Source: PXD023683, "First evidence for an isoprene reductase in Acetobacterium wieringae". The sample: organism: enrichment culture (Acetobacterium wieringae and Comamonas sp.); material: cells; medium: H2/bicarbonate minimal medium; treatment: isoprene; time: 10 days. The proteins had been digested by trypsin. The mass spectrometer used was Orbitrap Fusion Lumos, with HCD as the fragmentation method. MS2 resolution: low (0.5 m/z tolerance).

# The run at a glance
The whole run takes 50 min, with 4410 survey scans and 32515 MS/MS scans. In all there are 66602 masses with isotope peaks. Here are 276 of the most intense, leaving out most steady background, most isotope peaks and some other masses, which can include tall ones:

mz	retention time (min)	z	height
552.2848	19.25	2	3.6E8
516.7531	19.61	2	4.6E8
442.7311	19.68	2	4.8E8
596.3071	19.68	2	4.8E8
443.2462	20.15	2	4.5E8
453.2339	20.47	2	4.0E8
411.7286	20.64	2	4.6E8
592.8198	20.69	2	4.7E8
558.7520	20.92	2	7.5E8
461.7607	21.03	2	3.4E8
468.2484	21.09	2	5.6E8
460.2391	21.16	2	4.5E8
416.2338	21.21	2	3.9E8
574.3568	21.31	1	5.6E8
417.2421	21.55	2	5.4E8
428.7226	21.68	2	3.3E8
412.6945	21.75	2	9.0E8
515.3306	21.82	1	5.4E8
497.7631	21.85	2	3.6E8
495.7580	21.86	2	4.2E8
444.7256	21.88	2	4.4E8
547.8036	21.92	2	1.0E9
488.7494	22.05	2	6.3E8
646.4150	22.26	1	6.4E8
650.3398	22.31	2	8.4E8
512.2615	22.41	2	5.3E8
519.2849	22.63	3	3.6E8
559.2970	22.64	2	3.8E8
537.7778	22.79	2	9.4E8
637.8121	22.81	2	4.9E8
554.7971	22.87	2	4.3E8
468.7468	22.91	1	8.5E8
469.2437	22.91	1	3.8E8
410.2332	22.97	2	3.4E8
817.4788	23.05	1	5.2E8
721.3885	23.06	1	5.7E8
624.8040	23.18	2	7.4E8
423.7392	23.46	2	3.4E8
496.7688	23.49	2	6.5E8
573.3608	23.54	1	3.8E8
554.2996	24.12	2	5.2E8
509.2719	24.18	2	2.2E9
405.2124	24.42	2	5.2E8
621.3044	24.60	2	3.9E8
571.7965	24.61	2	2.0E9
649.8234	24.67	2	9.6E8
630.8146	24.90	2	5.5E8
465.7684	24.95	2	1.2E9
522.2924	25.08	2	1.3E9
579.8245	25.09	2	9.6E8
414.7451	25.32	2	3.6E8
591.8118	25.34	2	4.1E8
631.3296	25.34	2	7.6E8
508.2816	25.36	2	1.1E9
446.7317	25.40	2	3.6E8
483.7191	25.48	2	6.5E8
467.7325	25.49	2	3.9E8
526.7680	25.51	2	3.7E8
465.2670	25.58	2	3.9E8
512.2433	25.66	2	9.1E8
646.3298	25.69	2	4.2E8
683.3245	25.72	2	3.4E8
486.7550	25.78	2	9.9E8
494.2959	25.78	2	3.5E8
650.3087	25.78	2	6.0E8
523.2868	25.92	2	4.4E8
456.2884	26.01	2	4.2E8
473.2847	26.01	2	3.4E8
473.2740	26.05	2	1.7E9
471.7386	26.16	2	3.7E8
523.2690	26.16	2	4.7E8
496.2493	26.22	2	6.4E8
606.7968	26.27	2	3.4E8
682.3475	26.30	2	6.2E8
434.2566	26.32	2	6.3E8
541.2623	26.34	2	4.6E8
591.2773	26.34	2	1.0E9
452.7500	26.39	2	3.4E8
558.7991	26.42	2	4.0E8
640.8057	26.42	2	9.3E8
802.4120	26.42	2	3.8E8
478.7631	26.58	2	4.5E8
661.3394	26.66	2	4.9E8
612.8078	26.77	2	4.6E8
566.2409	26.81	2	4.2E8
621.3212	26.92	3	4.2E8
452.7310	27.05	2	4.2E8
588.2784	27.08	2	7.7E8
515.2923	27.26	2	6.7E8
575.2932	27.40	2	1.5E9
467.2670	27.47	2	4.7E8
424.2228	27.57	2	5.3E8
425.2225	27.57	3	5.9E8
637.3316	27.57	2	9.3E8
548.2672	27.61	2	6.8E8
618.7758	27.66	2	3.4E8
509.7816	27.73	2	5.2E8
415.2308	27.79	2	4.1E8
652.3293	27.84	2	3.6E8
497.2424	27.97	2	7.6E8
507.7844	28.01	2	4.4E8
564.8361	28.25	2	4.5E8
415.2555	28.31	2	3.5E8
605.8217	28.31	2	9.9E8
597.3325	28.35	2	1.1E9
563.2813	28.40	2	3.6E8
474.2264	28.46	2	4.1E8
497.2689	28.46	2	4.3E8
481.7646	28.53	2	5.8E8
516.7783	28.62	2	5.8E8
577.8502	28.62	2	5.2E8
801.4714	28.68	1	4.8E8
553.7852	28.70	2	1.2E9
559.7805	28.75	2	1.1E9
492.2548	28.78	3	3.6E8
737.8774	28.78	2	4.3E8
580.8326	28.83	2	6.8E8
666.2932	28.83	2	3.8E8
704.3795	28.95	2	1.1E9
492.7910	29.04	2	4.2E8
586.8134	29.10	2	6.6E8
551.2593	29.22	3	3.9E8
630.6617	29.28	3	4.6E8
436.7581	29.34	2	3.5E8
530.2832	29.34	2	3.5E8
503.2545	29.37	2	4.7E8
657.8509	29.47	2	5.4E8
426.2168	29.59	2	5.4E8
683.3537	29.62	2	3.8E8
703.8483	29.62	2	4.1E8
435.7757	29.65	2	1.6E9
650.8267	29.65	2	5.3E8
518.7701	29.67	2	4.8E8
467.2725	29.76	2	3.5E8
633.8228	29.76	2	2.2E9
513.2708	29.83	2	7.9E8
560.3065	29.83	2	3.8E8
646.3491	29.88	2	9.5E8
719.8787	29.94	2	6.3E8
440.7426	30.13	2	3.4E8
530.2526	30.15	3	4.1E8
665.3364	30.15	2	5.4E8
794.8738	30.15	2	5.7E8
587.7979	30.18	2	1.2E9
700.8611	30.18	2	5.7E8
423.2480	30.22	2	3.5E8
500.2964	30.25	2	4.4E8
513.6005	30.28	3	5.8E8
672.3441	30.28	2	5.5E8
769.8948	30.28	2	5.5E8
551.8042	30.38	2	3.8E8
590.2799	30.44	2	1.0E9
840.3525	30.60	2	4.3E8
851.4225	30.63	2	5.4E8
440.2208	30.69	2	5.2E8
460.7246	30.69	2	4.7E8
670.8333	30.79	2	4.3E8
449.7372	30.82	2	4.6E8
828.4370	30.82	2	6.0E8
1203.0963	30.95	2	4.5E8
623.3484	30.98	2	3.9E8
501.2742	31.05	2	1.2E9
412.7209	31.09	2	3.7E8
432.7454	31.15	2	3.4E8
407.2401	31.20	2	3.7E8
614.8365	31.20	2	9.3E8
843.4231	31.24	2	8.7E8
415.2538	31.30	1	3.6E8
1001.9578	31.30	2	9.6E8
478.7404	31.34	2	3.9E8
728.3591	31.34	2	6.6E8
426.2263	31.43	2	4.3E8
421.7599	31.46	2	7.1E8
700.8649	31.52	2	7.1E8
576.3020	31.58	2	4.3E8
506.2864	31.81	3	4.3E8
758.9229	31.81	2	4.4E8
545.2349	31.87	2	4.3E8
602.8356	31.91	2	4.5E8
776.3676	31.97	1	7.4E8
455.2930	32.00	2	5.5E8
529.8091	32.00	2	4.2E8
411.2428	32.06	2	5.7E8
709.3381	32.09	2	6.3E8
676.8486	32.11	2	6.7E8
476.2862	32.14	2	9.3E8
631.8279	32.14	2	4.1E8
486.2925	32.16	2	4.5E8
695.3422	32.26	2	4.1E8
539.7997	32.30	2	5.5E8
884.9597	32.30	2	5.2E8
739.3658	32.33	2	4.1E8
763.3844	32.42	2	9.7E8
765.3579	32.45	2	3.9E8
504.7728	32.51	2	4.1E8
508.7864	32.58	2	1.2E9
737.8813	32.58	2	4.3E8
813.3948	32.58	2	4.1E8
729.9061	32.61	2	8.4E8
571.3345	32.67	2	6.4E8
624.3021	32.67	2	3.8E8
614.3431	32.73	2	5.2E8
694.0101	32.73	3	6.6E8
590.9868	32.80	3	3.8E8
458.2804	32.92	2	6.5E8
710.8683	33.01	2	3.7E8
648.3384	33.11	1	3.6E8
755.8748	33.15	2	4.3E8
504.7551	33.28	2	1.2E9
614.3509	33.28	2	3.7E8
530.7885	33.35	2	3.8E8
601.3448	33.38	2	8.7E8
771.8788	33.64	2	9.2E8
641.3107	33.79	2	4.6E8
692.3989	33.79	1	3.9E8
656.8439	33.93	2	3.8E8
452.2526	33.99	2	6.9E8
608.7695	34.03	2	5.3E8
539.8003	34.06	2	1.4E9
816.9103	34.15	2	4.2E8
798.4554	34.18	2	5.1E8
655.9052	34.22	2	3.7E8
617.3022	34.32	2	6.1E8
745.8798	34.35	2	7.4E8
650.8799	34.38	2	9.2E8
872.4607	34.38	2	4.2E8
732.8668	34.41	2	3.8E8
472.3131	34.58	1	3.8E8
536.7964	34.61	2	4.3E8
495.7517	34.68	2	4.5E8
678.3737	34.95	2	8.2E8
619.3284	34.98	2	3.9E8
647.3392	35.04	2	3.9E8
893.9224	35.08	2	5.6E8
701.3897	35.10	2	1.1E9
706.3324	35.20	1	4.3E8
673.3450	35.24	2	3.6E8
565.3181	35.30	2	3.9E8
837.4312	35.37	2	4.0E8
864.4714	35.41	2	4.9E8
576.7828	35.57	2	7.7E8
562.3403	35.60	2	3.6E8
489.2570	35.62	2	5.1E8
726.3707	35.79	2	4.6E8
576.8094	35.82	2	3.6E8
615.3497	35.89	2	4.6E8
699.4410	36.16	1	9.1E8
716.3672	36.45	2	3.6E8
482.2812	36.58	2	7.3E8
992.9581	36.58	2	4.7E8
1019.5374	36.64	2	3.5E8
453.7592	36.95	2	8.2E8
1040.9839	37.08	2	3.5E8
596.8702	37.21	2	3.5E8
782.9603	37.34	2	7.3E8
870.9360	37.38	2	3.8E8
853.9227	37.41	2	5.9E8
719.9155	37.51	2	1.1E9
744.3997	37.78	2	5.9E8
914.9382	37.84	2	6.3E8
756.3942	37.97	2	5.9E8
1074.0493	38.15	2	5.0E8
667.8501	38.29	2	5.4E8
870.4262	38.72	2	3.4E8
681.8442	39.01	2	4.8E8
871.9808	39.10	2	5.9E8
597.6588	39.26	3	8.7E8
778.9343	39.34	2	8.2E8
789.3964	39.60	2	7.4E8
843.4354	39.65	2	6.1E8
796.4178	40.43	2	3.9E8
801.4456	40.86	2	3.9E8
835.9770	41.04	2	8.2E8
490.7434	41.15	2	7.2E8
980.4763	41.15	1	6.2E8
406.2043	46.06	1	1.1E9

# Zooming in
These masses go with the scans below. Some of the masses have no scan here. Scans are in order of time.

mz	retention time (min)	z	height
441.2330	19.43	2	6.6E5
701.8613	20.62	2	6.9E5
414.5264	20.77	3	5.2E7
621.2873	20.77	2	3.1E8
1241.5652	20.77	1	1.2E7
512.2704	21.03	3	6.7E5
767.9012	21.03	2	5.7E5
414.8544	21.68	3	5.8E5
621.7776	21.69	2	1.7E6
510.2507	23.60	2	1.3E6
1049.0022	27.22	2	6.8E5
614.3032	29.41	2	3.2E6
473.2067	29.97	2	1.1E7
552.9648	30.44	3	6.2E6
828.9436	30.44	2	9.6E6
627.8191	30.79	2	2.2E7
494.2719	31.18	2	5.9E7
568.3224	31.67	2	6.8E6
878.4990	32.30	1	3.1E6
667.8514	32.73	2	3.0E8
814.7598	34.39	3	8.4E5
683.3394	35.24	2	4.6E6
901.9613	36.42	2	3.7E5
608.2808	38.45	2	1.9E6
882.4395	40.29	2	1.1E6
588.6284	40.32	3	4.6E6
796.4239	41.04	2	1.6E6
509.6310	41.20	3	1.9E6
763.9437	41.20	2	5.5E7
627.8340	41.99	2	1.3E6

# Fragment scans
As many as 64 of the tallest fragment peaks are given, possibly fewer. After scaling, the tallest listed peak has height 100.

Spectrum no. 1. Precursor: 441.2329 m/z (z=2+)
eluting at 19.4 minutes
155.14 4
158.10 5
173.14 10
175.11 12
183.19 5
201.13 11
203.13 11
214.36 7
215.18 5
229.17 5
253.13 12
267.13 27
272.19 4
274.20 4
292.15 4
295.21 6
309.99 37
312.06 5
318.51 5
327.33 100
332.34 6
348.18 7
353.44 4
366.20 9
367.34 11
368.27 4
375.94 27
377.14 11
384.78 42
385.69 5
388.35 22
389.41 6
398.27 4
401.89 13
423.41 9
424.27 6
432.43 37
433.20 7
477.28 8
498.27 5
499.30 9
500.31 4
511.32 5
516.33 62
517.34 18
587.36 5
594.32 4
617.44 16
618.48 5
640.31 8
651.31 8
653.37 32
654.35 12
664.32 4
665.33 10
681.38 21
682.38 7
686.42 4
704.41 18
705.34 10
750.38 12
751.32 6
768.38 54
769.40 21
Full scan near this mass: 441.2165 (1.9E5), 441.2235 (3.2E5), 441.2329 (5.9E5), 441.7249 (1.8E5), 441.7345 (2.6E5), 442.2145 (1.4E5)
Assigned peaks:
158.10 y1-NH3
175.11 y1
201.13 a2
229.17 b2
274.20 y2
327.33 y5²⁺
348.18 b3-H2O
366.20 b3
384.78 y6²⁺
388.35 y3
389.41 y3 isotope
432.43 precursor-H2O²⁺
477.28 b4-NH3
498.27 y4-H2O
499.30 y4-NH3
500.31 y4-NH3 isotope
516.33 y4
517.34 y4 isotope
653.37 y5
654.35 y5 isotope
750.38 y6-H2O
768.38 y6
769.40 y6 isotope
Peptide: LDHQNVR - 99%

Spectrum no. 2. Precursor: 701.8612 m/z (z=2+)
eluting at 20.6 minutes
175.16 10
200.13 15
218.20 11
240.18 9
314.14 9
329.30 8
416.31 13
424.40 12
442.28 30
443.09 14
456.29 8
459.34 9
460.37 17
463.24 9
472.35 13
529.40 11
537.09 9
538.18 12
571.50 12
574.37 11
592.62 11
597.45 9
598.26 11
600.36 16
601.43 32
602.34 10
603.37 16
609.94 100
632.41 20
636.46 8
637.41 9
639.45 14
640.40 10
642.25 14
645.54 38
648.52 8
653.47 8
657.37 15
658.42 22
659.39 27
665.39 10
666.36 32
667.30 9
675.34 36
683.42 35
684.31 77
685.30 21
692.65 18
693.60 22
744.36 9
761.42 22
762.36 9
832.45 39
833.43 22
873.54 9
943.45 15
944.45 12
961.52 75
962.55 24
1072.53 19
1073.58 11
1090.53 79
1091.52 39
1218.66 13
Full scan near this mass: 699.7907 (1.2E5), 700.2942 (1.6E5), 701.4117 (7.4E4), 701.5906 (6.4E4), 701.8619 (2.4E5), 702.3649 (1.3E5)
Assigned peaks:
200.13 y2-H2O
218.20 y2
442.28 b4
460.37 y4
472.35 b9²⁺ or y9-H2O²⁺
529.40 b10²⁺
609.94 y11²⁺
632.41 y6
642.25 b6
645.54 y12²⁺
744.36 y7-NH3
761.42 y7
762.36 y7 isotope
832.45 y8
833.43 y8 isotope
943.45 b9 or y9-H2O
961.52 y9
962.55 y9 isotope
1072.53 y10-H2O
1073.58 y10-H2O isotope
1090.53 y10
1091.52 y10 isotope
1218.66 y11
Peptide: LAKEEAETANQAK - 99%

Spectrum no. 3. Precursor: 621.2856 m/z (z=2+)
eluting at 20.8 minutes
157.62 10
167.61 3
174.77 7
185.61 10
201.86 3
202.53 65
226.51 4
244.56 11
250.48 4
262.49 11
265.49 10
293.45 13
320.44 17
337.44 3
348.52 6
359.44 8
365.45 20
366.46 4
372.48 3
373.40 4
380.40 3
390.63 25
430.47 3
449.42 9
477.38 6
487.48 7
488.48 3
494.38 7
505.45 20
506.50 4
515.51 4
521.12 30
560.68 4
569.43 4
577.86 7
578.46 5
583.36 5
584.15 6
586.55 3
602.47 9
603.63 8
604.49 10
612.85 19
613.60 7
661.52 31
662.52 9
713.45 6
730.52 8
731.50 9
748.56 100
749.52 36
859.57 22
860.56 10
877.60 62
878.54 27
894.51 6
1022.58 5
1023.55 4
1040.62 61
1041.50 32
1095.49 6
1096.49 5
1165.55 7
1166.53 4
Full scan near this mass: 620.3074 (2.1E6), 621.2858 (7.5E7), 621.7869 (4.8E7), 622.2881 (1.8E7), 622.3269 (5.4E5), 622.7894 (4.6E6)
Assigned peaks:
262.49 y2
337.44 a3
365.45 b3
366.46 b3 isotope
372.48 y3-H2O
373.40 y3-NH3
477.38 b4-NH3
487.48 y4-H2O
494.38 b4
505.45 y4
506.50 y4 isotope
521.12 y9²⁺
586.55 y5-H2O
604.49 y5
661.52 y6
662.52 y6 isotope
730.52 y7-H2O
731.50 y7-NH3
748.56 y7
749.52 y7 isotope
859.57 y8-H2O
877.60 y8
878.54 y8 isotope
1022.58 y9-H2O
1040.62 y9
1041.50 y9 isotope
1095.49 b10
1096.49 b10 isotope
Peptide: SNYESGVDKDK - 99%

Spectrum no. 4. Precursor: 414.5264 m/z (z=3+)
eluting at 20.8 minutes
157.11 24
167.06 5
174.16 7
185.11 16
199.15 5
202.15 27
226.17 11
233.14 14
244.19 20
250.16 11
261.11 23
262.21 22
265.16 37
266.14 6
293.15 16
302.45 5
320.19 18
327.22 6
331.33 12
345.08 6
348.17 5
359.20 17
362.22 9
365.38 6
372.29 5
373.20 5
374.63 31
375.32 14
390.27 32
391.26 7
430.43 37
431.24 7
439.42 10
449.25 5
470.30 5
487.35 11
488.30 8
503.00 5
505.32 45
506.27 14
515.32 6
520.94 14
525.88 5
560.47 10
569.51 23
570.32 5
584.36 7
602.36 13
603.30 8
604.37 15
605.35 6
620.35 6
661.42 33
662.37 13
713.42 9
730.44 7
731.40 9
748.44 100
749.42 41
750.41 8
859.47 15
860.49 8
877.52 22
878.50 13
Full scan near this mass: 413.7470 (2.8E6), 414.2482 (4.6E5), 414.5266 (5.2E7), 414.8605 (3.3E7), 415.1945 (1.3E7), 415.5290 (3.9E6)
The same neutral mass as scan 3, at another charge and at about the same time. Recurring here: scan 3's y2, y4, y5, y6, y7, y8 and y9²⁺.
Assigned peaks:
174.16 a2
185.11 b2-NH3
202.15 b2
262.21 y2
331.33 y6²⁺
348.17 b3-NH3
372.29 y3-H2O
374.63 y7²⁺
390.27 y3
391.26 y3 isotope
430.43 y8-H2O²⁺
439.42 y8²⁺
487.35 y4-H2O
505.32 y4
506.27 y4 isotope
520.94 y9²⁺
604.37 y5
605.35 y5 isotope
620.35 b6-H2O
661.42 y6
662.37 y6 isotope
730.44 y7-H2O
731.40 y7-NH3
748.44 y7
749.42 y7 isotope
859.47 y8-H2O
877.52 y8
878.50 y8 isotope
Peptide: SNYESGVDKDK - 99%

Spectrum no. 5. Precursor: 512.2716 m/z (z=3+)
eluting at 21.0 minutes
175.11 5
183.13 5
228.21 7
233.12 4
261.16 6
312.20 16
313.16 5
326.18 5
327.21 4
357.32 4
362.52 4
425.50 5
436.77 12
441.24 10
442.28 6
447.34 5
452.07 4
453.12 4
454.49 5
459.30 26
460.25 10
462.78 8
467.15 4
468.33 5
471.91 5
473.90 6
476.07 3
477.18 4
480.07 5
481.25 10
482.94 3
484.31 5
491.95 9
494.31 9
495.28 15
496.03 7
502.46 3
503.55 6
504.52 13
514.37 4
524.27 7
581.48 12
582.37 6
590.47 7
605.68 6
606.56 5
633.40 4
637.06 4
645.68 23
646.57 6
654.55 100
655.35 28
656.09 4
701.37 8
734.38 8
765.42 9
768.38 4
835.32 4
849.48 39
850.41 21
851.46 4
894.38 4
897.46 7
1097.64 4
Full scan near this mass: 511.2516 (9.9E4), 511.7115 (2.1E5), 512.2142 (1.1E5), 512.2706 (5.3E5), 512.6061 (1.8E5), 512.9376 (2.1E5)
Assigned peaks:
228.21 b2
261.16 y2
436.77 y11³⁺
441.24 y4-H2O
459.30 y4
460.25 y4 isotope
481.25 b8²⁺
491.95 y8²⁺
645.68 y11-H2O²⁺ or y11-NH3²⁺
654.55 y11²⁺
849.48 y7-H2O
850.41 y7-H2O isotope
1097.64 y9
Peptide: VKPLDDRHDPTNK - 99%

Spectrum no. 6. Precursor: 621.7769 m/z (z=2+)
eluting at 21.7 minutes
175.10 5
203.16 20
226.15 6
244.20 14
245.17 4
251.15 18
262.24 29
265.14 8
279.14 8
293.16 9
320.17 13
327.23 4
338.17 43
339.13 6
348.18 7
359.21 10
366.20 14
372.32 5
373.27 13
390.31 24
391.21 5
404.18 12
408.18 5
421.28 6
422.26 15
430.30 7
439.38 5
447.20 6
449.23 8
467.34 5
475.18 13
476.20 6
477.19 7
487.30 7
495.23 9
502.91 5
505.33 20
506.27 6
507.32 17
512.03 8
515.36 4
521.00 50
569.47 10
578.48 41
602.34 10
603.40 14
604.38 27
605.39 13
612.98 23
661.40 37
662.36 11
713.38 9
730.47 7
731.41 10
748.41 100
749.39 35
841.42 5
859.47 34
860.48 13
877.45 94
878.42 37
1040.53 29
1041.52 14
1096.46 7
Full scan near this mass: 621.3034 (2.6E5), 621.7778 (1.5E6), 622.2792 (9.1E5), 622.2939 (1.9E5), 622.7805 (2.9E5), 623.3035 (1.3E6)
Relative to scan 4, the neutral mass is about 0.98 Da heavier. Recurring here: that scan's y3, y4, y5, y6, y7, y8, y8²⁺ and y9²⁺.
Assigned peaks:
175.10 a2
203.16 b2
244.20 y2-H2O
262.24 y2
338.17 a3
348.18 b3-H2O
366.20 b3
372.32 y3-H2O
373.27 y3-NH3
390.31 y3
391.21 y3 isotope
430.30 y8-H2O²⁺
439.38 y8²⁺
467.34 a4
477.19 b4-H2O
487.30 y4-H2O
495.23 b4
505.33 y4
506.27 y4 isotope
521.00 y9²⁺
569.47 y10-H2O²⁺
578.48 y10²⁺
604.38 y5
605.39 y5 isotope
612.98 precursor-H2O²⁺
661.40 y6
662.36 y6 isotope
730.47 y7-H2O
731.41 y7-NH3
748.41 y7
749.39 y7 isotope
877.45 y8
878.42 y8 isotope
1040.53 y9
1041.52 y9 isotope
1096.46 b10
Peptide: SN[Deamidated]YESGVDKDK - 98%

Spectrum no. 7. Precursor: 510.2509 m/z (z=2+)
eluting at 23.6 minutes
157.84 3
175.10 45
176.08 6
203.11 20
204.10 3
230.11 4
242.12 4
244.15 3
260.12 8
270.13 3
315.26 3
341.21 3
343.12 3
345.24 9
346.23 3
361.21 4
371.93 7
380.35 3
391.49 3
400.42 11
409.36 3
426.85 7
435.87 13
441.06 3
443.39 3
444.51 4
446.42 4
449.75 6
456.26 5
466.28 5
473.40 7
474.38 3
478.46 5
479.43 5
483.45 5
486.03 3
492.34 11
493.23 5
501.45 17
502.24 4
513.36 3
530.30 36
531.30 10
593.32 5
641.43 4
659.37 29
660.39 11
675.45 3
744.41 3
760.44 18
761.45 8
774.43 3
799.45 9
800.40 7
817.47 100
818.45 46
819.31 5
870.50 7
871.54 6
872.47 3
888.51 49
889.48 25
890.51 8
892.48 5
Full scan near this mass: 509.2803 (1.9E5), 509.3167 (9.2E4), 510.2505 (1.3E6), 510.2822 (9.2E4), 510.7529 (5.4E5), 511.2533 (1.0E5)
Assigned peaks:
175.10 y1 or a2
203.11 b2
242.12 b3-H2O
260.12 b3
343.12 b4-H2O
345.24 y3
361.21 b4
400.42 y8-H2O²⁺
435.87 y9-H2O²⁺
456.26 y4-NH3
473.40 y4
501.45 precursor-H2O²⁺
513.36 y5-NH3
530.30 y5
531.30 y5 isotope
641.43 y6-H2O
659.37 y6
660.39 y6 isotope
675.45 b7
760.44 y7
761.45 y7 isotope
799.45 y8-H2O
817.47 y8
818.45 y8 isotope
870.50 y9-H2O
888.51 y9
889.48 y9 isotope
Peptide: MAGTEGQGLR - 99%

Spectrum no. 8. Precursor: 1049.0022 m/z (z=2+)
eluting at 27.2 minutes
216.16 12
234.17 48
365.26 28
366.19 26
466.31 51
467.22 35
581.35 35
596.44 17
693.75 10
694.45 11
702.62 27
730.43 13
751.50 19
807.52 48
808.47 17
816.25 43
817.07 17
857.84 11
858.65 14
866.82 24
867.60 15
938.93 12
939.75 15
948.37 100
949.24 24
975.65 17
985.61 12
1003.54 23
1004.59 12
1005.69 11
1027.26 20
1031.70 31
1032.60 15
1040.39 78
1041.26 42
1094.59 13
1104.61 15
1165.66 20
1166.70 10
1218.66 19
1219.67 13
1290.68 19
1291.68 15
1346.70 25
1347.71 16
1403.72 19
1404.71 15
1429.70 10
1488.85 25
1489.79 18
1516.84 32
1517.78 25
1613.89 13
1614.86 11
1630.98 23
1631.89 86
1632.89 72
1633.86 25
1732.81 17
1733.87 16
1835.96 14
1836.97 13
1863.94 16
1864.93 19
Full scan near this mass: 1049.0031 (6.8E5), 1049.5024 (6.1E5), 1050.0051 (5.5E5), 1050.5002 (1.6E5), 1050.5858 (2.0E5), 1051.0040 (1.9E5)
Assigned peaks:
216.16 y2-H2O
234.17 y2
365.26 y3
366.19 b3
466.31 y4
581.35 y5
694.45 y6
702.62 b13²⁺
751.50 y7
807.52 b7
808.47 b7 isotope
816.25 y15²⁺
948.37 y17²⁺
985.61 b9-H2O
1003.54 b9
1004.59 b9 isotope
1040.39 precursor-H2O²⁺
1094.59 y10
1104.61 b10
1218.66 b11
1219.67 b11 isotope
1290.68 y12
1291.68 y12 isotope
1346.70 b12
1347.71 b12 isotope
1403.72 b13
1404.71 b13 isotope
1429.70 y13-NH3
1488.85 a14
1516.84 b14
1517.78 b14 isotope
1613.89 y15-NH3 or b15-H2O
1630.98 y15
1631.89 b15
1632.89 b15 isotope
1732.81 b16
1733.87 b16 isotope
1835.96 a17
1863.94 b17
1864.93 b17 isotope
Peptide: SDYTPSRPVTNQGIDTMSK - 99%

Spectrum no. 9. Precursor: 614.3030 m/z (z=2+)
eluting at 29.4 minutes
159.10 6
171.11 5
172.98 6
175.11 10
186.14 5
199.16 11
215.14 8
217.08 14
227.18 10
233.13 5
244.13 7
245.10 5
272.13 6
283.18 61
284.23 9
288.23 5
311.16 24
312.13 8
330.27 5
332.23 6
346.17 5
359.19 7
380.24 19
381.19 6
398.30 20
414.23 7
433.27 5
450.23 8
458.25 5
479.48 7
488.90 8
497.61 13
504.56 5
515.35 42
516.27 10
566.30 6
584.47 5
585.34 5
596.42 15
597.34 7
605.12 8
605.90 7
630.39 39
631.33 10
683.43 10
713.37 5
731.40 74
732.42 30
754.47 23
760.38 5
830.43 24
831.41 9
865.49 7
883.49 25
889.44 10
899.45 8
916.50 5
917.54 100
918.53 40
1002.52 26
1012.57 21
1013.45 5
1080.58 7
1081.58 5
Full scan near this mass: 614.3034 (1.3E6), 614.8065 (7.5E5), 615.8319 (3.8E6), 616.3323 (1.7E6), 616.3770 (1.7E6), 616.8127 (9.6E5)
Assigned peaks:
175.11 y1
272.13 y2
283.18 a2
311.16 b2
359.19 y3
380.24 b3-H2O
398.30 b3
458.25 y4
515.35 y5
516.27 y5 isotope
630.39 y6
631.33 y6 isotope
731.40 y7
732.42 y7 isotope
830.43 y8
831.41 y8 isotope
899.45 y9-H2O
917.54 y9
918.53 y9 isotope
1080.58 y10
1081.58 y10 isotope
Peptide: FYSVTN[Deamidated]GVSPR - 98%

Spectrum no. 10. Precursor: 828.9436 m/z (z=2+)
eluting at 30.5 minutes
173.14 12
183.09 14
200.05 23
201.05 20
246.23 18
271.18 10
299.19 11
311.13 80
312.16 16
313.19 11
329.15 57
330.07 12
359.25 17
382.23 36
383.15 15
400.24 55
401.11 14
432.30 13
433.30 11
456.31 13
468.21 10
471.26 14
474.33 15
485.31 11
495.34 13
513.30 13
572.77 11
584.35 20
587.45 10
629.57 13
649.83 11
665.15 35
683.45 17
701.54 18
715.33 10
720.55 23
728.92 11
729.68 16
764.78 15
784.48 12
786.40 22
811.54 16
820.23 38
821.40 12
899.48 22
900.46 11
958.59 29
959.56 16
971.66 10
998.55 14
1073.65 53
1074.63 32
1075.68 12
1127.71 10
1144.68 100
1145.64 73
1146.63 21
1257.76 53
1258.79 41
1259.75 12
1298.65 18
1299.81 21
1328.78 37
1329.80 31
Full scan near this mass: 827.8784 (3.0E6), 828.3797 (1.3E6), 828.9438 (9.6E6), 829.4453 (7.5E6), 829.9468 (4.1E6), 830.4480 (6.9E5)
Assigned peaks:
173.14 a2
183.09 b2-H2O
246.23 y2
311.13 b3-H2O
329.15 b3
359.25 y3
382.23 b4-H2O
400.24 b4
401.11 b4 isotope
456.31 y4-H2O
474.33 y4
485.31 a5
495.34 b5-H2O
513.30 b5
572.77 y10²⁺
584.35 b6
587.45 y5
629.57 y11²⁺
649.83 b12²⁺
665.15 y12²⁺
683.45 y6-H2O
701.54 y6
728.92 y13²⁺
820.23 precursor-H2O²⁺
958.59 y8
959.56 y8 isotope
1073.65 y9
1074.63 y9 isotope
1144.68 y10
1145.64 y10 isotope
1257.76 y11
1258.79 y11 isotope
1298.65 b12
1328.78 y12
1329.80 y12 isotope
Peptide: EAQALADEKNLDLVK - 99%

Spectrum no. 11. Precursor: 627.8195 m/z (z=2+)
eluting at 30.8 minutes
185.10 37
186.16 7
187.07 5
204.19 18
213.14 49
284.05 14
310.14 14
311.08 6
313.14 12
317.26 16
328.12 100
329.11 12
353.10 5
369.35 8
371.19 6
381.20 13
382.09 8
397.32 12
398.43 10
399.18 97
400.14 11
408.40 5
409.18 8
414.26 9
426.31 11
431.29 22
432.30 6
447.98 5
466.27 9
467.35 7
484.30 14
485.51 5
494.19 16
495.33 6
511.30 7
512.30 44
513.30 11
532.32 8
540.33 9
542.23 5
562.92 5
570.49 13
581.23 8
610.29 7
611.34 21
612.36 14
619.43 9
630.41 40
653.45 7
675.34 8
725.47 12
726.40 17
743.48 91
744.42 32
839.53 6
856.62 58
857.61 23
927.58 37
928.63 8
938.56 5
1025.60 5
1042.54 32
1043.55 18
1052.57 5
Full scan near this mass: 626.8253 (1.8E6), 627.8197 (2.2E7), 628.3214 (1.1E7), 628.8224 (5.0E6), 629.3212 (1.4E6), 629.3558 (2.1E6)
Assigned peaks:
185.10 a2
204.19 y2
213.14 b2
310.14 b3-H2O
317.26 y3
328.12 b3
371.19 a4
381.20 b4-H2O
399.18 b4
400.14 b4 isotope
414.26 y4-NH3
431.29 y4
432.30 y4 isotope
484.30 a5
494.19 b5-H2O
495.33 b5-H2O isotope
512.30 b5
513.30 b5 isotope
532.32 y5
570.49 y11²⁺
725.47 y7-H2O
726.40 y7-NH3
743.48 y7
744.42 y7 isotope
839.53 y8-NH3
856.62 y8
857.61 y8 isotope
927.58 y9
928.63 y9 isotope
938.56 b9
1025.60 y10-NH3
1042.54 y10
1043.55 y10 isotope
Peptide: DPDALNPTNLGK - 99%

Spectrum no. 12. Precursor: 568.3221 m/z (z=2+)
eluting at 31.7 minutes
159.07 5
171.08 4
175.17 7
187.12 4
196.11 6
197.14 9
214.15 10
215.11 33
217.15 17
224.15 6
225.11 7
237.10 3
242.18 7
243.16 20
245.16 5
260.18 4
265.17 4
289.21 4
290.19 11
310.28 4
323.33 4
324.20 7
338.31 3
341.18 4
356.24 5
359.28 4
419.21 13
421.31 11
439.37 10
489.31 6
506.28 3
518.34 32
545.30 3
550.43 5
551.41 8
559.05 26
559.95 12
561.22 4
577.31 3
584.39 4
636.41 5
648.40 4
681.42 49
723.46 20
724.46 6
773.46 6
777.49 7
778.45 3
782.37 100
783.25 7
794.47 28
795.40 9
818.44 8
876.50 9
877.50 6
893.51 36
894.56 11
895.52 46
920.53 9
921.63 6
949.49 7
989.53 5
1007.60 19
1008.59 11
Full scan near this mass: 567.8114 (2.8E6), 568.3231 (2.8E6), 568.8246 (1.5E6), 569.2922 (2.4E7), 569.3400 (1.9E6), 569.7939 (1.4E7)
Assigned peaks:
242.18 y2-H2O
243.16 y2-NH3
260.18 y2
359.28 y3
518.34 b5-NH3
584.39 y5-NH3
648.40 b6
773.46 y7
777.49 b7
778.45 b7 isotope
876.50 b8
877.50 b8 isotope
920.53 y8
921.63 y8 isotope
1007.60 y9
1008.59 y9 isotope
Peptide: KSFGDLEVLK - 85%; KSFGDLEVIK - 5%
I/L variants: identical fragment masses.

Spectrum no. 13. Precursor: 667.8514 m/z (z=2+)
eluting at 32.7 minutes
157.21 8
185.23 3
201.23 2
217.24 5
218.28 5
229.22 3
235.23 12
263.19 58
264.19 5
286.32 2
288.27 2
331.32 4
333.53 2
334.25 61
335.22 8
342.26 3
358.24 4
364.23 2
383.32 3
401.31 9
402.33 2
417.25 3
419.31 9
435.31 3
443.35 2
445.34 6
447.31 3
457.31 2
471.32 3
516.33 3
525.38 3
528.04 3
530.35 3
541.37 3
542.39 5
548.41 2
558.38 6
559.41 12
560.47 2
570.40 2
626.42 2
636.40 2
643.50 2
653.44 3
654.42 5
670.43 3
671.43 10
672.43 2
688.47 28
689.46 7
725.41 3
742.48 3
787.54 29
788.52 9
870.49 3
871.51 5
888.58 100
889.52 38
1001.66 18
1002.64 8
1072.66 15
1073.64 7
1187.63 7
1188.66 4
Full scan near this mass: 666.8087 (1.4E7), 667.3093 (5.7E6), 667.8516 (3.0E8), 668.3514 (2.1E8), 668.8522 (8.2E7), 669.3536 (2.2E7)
Assigned peaks:
201.23 y2-NH3
218.28 y2
235.23 a2
263.19 b2
331.32 y3
334.25 b3
419.31 a4
445.34 y4
447.31 b4
530.35 b5-H2O
541.37 y5-H2O
542.39 y5-NH3
548.41 b5
559.41 y5
560.47 y5 isotope
670.43 y6-H2O
671.43 y6-NH3
672.43 y6-NH3 isotope
688.47 y6
689.46 y6 isotope
787.54 y7
788.52 y7 isotope
870.49 y8-H2O
871.51 y8-NH3
888.58 y8
889.52 y8 isotope
1001.66 y9
1002.64 y9 isotope
1072.66 y10
1073.64 y10 isotope
1187.63 y11
1188.66 b11
Peptide: FDAITVENNIAK - 99%

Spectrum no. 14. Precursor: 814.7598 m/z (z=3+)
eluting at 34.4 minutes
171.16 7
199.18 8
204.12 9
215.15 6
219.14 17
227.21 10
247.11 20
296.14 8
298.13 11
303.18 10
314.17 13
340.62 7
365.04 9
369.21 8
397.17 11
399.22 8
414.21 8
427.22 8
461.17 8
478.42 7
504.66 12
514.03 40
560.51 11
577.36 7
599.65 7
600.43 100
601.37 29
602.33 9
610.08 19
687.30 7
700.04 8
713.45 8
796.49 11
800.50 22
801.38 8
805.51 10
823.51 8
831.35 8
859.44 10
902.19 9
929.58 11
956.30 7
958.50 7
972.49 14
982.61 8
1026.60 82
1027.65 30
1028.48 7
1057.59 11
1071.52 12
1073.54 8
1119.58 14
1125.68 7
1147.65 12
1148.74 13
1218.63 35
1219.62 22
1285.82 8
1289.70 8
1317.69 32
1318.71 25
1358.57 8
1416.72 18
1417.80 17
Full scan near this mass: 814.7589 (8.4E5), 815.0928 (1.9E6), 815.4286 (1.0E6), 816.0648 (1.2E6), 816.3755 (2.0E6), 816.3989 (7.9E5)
Assigned peaks:
204.12 y2
219.14 a2
247.11 b2
303.18 y3
414.21 y4-H2O
461.17 b4
514.03 y10²⁺
600.43 y6
601.37 y6 isotope
610.08 b11²⁺
700.04 b13-H2O²⁺
713.45 y7
800.50 y8
801.38 y8 isotope
929.58 y9
982.61 y19-H2O²⁺
1026.60 y10
1027.65 y10 isotope
1119.58 a10
1125.68 y11
1147.65 b10
1148.74 b22²⁺
1218.63 b11
1219.62 b11 isotope
1317.69 b12
1318.71 b12 isotope
1416.72 b13
1417.80 b13 isotope
Peptide: VFITSQNHGYAVVPESIPAEVGK - 99%

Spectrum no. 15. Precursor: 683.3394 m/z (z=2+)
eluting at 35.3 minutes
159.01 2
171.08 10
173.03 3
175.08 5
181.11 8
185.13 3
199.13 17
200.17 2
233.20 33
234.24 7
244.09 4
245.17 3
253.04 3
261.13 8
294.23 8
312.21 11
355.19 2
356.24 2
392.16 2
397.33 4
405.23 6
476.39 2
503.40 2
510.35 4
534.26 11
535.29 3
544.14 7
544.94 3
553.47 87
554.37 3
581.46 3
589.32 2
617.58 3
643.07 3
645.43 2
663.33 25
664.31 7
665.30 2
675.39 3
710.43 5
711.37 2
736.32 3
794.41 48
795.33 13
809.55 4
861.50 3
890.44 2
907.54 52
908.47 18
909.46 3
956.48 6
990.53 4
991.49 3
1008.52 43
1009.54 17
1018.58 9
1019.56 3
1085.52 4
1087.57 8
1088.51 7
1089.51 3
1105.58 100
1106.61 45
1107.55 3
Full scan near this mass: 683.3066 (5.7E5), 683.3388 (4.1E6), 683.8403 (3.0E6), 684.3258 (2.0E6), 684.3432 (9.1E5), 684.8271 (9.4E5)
Assigned peaks:
175.08 y1
233.20 a2
261.13 b2
405.23 y3
534.26 y4
535.29 y4 isotope
553.47 y9²⁺
663.33 y5
664.31 y5 isotope
794.41 y6
795.33 y6 isotope
890.44 y7-NH3
907.54 y7
908.47 y7 isotope
990.53 y8-H2O
1008.52 y8
1009.54 y8 isotope
1087.57 y9-H2O
1105.58 y9
1106.61 y9 isotope
Peptide: FIPTLMEETER - 99%

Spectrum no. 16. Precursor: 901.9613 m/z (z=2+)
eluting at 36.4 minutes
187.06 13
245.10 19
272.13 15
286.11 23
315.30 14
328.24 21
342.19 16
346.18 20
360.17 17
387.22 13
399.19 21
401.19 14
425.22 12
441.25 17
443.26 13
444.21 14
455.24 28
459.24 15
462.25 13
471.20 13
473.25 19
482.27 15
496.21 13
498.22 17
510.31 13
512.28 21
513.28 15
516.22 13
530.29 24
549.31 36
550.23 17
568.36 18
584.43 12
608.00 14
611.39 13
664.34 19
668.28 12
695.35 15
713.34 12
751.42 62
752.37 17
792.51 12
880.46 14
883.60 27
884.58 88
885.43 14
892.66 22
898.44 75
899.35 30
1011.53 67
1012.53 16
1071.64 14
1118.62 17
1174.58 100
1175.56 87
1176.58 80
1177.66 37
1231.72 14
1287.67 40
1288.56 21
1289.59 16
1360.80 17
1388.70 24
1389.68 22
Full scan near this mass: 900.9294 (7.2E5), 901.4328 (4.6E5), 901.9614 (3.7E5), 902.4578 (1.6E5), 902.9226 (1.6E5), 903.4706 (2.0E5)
Assigned peaks:
286.11 b3
444.21 b5
473.25 y4-NH3
668.28 b7-NH3
1118.62 y10
1231.72 y11
Peptide: VADSAQLDLVETAVDTR - 40%

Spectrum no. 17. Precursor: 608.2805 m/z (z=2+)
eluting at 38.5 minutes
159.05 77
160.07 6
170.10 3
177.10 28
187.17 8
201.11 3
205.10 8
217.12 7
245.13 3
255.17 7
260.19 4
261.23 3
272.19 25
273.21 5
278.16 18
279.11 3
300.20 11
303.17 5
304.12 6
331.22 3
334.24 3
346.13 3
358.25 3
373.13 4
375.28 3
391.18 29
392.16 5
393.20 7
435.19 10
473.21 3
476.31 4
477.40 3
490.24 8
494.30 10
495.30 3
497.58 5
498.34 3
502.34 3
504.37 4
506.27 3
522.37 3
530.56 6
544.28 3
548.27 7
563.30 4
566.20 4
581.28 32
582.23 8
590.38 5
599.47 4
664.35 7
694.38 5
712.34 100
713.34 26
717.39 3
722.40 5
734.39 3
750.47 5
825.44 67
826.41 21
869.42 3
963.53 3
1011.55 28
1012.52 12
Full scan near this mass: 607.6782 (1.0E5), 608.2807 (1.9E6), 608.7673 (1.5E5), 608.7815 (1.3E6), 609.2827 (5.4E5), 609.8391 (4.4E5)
Assigned peaks:
159.05 imm(W)
177.10 a2
187.17 b2-H2O
205.10 b2
260.19 y2-H2O
278.16 y2
373.13 b3-H2O
375.28 y3-H2O
391.18 b3
392.16 b3 isotope
393.20 y3
494.30 y4
495.30 y4 isotope
504.37 b4
506.27 y8²⁺
563.30 y5-H2O
581.28 y5
582.23 y5 isotope
712.34 y6
713.34 y6 isotope
722.40 b6
825.44 y7
826.41 y7 isotope
1011.55 y8
1012.52 y8 isotope
Peptide: GFWIMSTDMK - 99%

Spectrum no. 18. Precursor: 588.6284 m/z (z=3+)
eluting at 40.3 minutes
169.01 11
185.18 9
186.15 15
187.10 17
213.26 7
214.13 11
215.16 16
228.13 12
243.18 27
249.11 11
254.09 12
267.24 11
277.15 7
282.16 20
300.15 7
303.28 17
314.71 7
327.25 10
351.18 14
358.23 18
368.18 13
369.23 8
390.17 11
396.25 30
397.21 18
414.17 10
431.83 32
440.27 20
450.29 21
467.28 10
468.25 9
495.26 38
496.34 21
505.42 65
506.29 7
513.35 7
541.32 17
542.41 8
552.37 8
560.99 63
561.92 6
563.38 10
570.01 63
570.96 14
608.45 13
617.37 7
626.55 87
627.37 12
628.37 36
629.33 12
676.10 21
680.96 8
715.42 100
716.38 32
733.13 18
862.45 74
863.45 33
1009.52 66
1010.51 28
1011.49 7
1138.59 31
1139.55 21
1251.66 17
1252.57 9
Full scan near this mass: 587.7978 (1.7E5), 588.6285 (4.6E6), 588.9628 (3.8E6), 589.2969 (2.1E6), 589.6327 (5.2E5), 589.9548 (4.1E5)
Assigned peaks:
169.01 b2-H2O
187.10 b2
228.13 y2-H2O
282.16 b3-H2O
300.15 b3
303.28 y3
314.71 y6²⁺
358.23 y7²⁺
396.25 b4-H2O
414.17 b4
431.83 y8²⁺
440.27 y4
495.26 b5-H2O
505.42 y9²⁺
513.35 b5
541.32 y5
542.41 y5 isotope
560.99 y10-H2O²⁺
570.01 y10²⁺
608.45 b6-H2O
617.37 y11-H2O²⁺
626.55 y11²⁺
628.37 y6
629.33 y6 isotope
676.10 y12²⁺
715.42 y7
716.38 y7 isotope
733.13 y13²⁺
862.45 y8
863.45 y8 isotope
1009.52 y9
1010.51 y9 isotope
1138.59 y10
1139.55 y10 isotope
1251.66 y11
1252.57 y11 isotope
Peptide: EGLNVLEFFSSTHGAR - 99%

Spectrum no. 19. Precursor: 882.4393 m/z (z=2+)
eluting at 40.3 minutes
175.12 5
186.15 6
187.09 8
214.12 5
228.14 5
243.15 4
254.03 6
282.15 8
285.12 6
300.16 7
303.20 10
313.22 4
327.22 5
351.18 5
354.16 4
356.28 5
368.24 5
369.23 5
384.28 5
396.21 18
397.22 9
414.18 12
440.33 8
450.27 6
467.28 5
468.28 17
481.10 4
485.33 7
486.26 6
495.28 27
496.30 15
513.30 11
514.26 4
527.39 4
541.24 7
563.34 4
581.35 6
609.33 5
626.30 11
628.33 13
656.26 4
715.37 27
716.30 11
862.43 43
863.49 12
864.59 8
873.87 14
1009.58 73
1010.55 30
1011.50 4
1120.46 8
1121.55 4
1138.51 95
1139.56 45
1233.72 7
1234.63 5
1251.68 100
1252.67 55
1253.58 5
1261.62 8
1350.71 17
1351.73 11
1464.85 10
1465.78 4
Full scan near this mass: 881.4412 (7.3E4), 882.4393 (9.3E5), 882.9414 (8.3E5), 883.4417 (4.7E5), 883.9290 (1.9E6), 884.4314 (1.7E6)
Same neutral mass as scan 18, at another charge and at about the same time. Recurring here: that scan's y4, y5, y6, y7, y8, y9, y10 and y11.
Assigned peaks:
175.12 y1
187.09 b2
228.14 y2-H2O
282.15 b3-H2O
285.12 y3-H2O
300.16 b3
303.20 y3
396.21 b4-H2O
414.18 b4
440.33 y4
485.33 a5
495.28 b5-H2O
513.30 b5
514.26 b5 isotope
541.24 y5
609.33 b6-NH3
626.30 b6 or y11²⁺
628.33 y6
715.37 y7
716.30 y7 isotope
862.43 y8
863.49 y8 isotope
1009.58 y9
1010.55 y9 isotope
1120.46 y10-H2O
1138.51 y10
1139.56 y10 isotope
1233.72 y11-H2O
1251.68 y11
1252.67 y11 isotope
1350.71 y12
1351.73 y12 isotope
1464.85 y13
1465.78 y13 isotope
Peptide: EGLNVLEFFSSTHGAR - 99%

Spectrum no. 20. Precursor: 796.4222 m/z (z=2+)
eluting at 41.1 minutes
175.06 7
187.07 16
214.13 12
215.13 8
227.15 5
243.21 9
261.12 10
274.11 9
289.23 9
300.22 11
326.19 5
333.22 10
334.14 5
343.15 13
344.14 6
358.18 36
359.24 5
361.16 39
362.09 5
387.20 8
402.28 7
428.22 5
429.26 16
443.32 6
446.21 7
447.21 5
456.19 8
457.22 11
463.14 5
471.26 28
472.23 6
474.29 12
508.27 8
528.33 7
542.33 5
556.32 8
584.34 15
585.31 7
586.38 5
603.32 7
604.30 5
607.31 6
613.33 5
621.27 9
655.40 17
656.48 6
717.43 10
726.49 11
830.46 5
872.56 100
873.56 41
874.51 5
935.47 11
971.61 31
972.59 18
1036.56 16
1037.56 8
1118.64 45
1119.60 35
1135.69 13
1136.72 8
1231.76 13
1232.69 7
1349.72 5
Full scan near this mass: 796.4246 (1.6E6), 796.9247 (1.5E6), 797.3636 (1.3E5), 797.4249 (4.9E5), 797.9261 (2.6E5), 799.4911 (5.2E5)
Assigned peaks:
175.06 b2
214.13 b3-H2O
289.23 y3
333.22 a4
343.15 b4-H2O
361.16 b4
362.09 b4 isotope
402.28 y4
446.21 a5
456.19 b5-H2O
457.22 b5-NH3
474.29 b5
603.32 b6-H2O
621.27 b6
872.56 y8
873.56 y8 isotope
971.61 y9
972.59 y9 isotope
1118.64 y10
1119.60 y10 isotope
1231.76 y11
1232.69 y11 isotope
Peptide: SSGEIFVPEMLIAAK - 99%

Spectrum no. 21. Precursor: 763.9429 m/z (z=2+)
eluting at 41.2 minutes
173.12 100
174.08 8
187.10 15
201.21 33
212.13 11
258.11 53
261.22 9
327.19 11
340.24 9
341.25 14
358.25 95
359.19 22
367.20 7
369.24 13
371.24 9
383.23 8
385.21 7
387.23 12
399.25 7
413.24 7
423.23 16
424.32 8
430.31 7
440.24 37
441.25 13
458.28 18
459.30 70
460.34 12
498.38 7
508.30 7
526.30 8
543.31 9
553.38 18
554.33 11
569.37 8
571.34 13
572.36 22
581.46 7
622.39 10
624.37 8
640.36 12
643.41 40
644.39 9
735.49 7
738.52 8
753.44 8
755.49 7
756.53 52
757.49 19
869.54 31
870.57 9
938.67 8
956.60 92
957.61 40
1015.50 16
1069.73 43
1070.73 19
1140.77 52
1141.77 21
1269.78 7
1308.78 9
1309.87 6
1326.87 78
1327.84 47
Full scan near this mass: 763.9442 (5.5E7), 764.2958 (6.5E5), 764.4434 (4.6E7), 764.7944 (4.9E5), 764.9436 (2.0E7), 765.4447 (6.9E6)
Assigned peaks:
173.12 a2
201.21 b2
258.11 b3
261.22 y2
340.24 y3-H2O
341.25 y3-NH3
358.25 y3
369.24 b4-H2O
387.23 b4
430.31 a5
440.24 b5-H2O
458.28 b5
459.30 y4
460.34 y4 isotope
543.31 a6
553.38 b6-H2O
571.34 b6
572.36 y5
640.36 b7-H2O
643.41 y6
644.39 y6 isotope
738.52 y7-H2O
753.44 b8-H2O
756.53 y7
757.49 y7 isotope
869.54 y8
870.57 y8 isotope
938.67 y9-H2O
956.60 y9
957.61 y9 isotope
1069.73 y10
1070.73 y10 isotope
1140.77 y11
1141.77 y11 isotope
1269.78 y12
1308.78 y13-H2O
1326.87 y13
1327.84 y13 isotope
Peptide: SIGEALSILALTPNK - 99%

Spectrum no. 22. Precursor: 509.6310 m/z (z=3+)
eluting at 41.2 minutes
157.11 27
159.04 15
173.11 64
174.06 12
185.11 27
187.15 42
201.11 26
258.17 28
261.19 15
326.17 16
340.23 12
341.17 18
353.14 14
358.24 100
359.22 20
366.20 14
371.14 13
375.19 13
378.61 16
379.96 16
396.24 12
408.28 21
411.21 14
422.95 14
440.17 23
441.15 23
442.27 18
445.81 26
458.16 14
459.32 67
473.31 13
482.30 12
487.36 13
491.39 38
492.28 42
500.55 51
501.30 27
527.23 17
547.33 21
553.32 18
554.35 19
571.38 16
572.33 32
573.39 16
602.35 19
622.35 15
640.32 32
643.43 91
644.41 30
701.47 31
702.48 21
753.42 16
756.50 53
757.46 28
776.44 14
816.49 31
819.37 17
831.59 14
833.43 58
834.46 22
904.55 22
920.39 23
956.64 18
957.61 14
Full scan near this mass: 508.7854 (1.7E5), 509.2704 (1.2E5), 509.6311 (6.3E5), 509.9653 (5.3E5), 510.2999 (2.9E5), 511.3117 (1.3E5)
Same neutral mass as scan 21, in a different charge state and at about the same time. Recurring here: that scan's b5, y2, y3, y4, y5, y6, y7 and y9.
Assigned peaks:
173.11 a2
201.11 b2
258.17 b3
261.19 y2
340.23 y3-H2O
341.17 y3-NH3
358.24 y3
359.22 y3 isotope
458.16 b5
459.32 y4
553.32 b6-H2O
554.35 y5-H2O or b6-NH3
572.33 y5
573.39 y5 isotope
640.32 b7-H2O
643.43 y6
644.41 y6 isotope
753.42 b8-H2O
756.50 y7
757.46 y7 isotope
956.64 y9
Peptide: SIGEALSILALTPNK - 99%

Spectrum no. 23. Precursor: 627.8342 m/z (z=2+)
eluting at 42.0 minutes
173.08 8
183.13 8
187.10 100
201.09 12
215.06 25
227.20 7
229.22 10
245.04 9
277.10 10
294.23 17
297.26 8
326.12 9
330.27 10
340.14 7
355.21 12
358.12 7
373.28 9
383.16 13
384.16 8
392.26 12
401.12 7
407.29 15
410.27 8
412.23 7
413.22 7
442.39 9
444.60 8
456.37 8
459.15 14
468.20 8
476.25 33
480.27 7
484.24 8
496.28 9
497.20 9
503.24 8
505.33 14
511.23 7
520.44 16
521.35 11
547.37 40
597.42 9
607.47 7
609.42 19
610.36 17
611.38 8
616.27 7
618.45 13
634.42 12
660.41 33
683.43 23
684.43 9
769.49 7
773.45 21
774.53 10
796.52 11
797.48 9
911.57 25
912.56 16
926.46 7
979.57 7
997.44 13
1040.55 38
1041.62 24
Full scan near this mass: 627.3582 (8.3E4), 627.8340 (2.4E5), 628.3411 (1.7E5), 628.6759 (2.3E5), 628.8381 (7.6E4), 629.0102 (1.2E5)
Assigned peaks:
187.10 a2
215.06 b2
294.23 y2
326.12 b3-H2O
407.29 y3
456.37 y7²⁺
459.15 b4
520.44 y4
683.43 y5
684.43 y5 isotope
796.52 y6
911.57 y7
912.56 y7 isotope
1040.55 y8
1041.62 y8 isotope
Peptide: DVEDIYLIFK - 99%

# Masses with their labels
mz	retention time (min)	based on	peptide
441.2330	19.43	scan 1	LDHQNVR
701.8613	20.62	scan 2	LAKEEAETANQAK
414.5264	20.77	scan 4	SNYESGVDKDK
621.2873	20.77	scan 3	SNYESGVDKDK
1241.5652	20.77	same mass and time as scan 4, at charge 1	SNYESGVDKDK
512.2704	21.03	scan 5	VKPLDDRHDPTNK
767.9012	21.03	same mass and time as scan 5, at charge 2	VKPLDDRHDPTNK
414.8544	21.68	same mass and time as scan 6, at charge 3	SN[Deamidated]YESGVDKDK
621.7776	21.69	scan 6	SN[Deamidated]YESGVDKDK
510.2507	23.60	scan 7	MAGTEGQGLR
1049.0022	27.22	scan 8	SDYTPSRPVTNQGIDTMSK
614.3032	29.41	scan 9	FYSVTN[Deamidated]GVSPR
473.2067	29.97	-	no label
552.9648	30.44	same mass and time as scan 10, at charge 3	EAQALADEKNLDLVK
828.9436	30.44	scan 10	EAQALADEKNLDLVK
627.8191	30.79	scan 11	DPDALNPTNLGK
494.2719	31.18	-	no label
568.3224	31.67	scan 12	KSFGDLEVLK
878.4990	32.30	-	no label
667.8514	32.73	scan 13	FDAITVENNIAK
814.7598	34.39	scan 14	VFITSQNHGYAVVPESIPAEVGK
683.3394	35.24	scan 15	FIPTLMEETER
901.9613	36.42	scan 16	VADSAQLDLVETAVDTR (only a guess)
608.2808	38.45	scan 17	GFWIMSTDMK
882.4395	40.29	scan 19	EGLNVLEFFSSTHGAR
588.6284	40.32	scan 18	EGLNVLEFFSSTHGAR
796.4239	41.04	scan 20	SSGEIFVPEMLIAAK
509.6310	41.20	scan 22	SIGEALSILALTPNK
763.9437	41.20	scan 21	SIGEALSILALTPNK
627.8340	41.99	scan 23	DVEDIYLIFK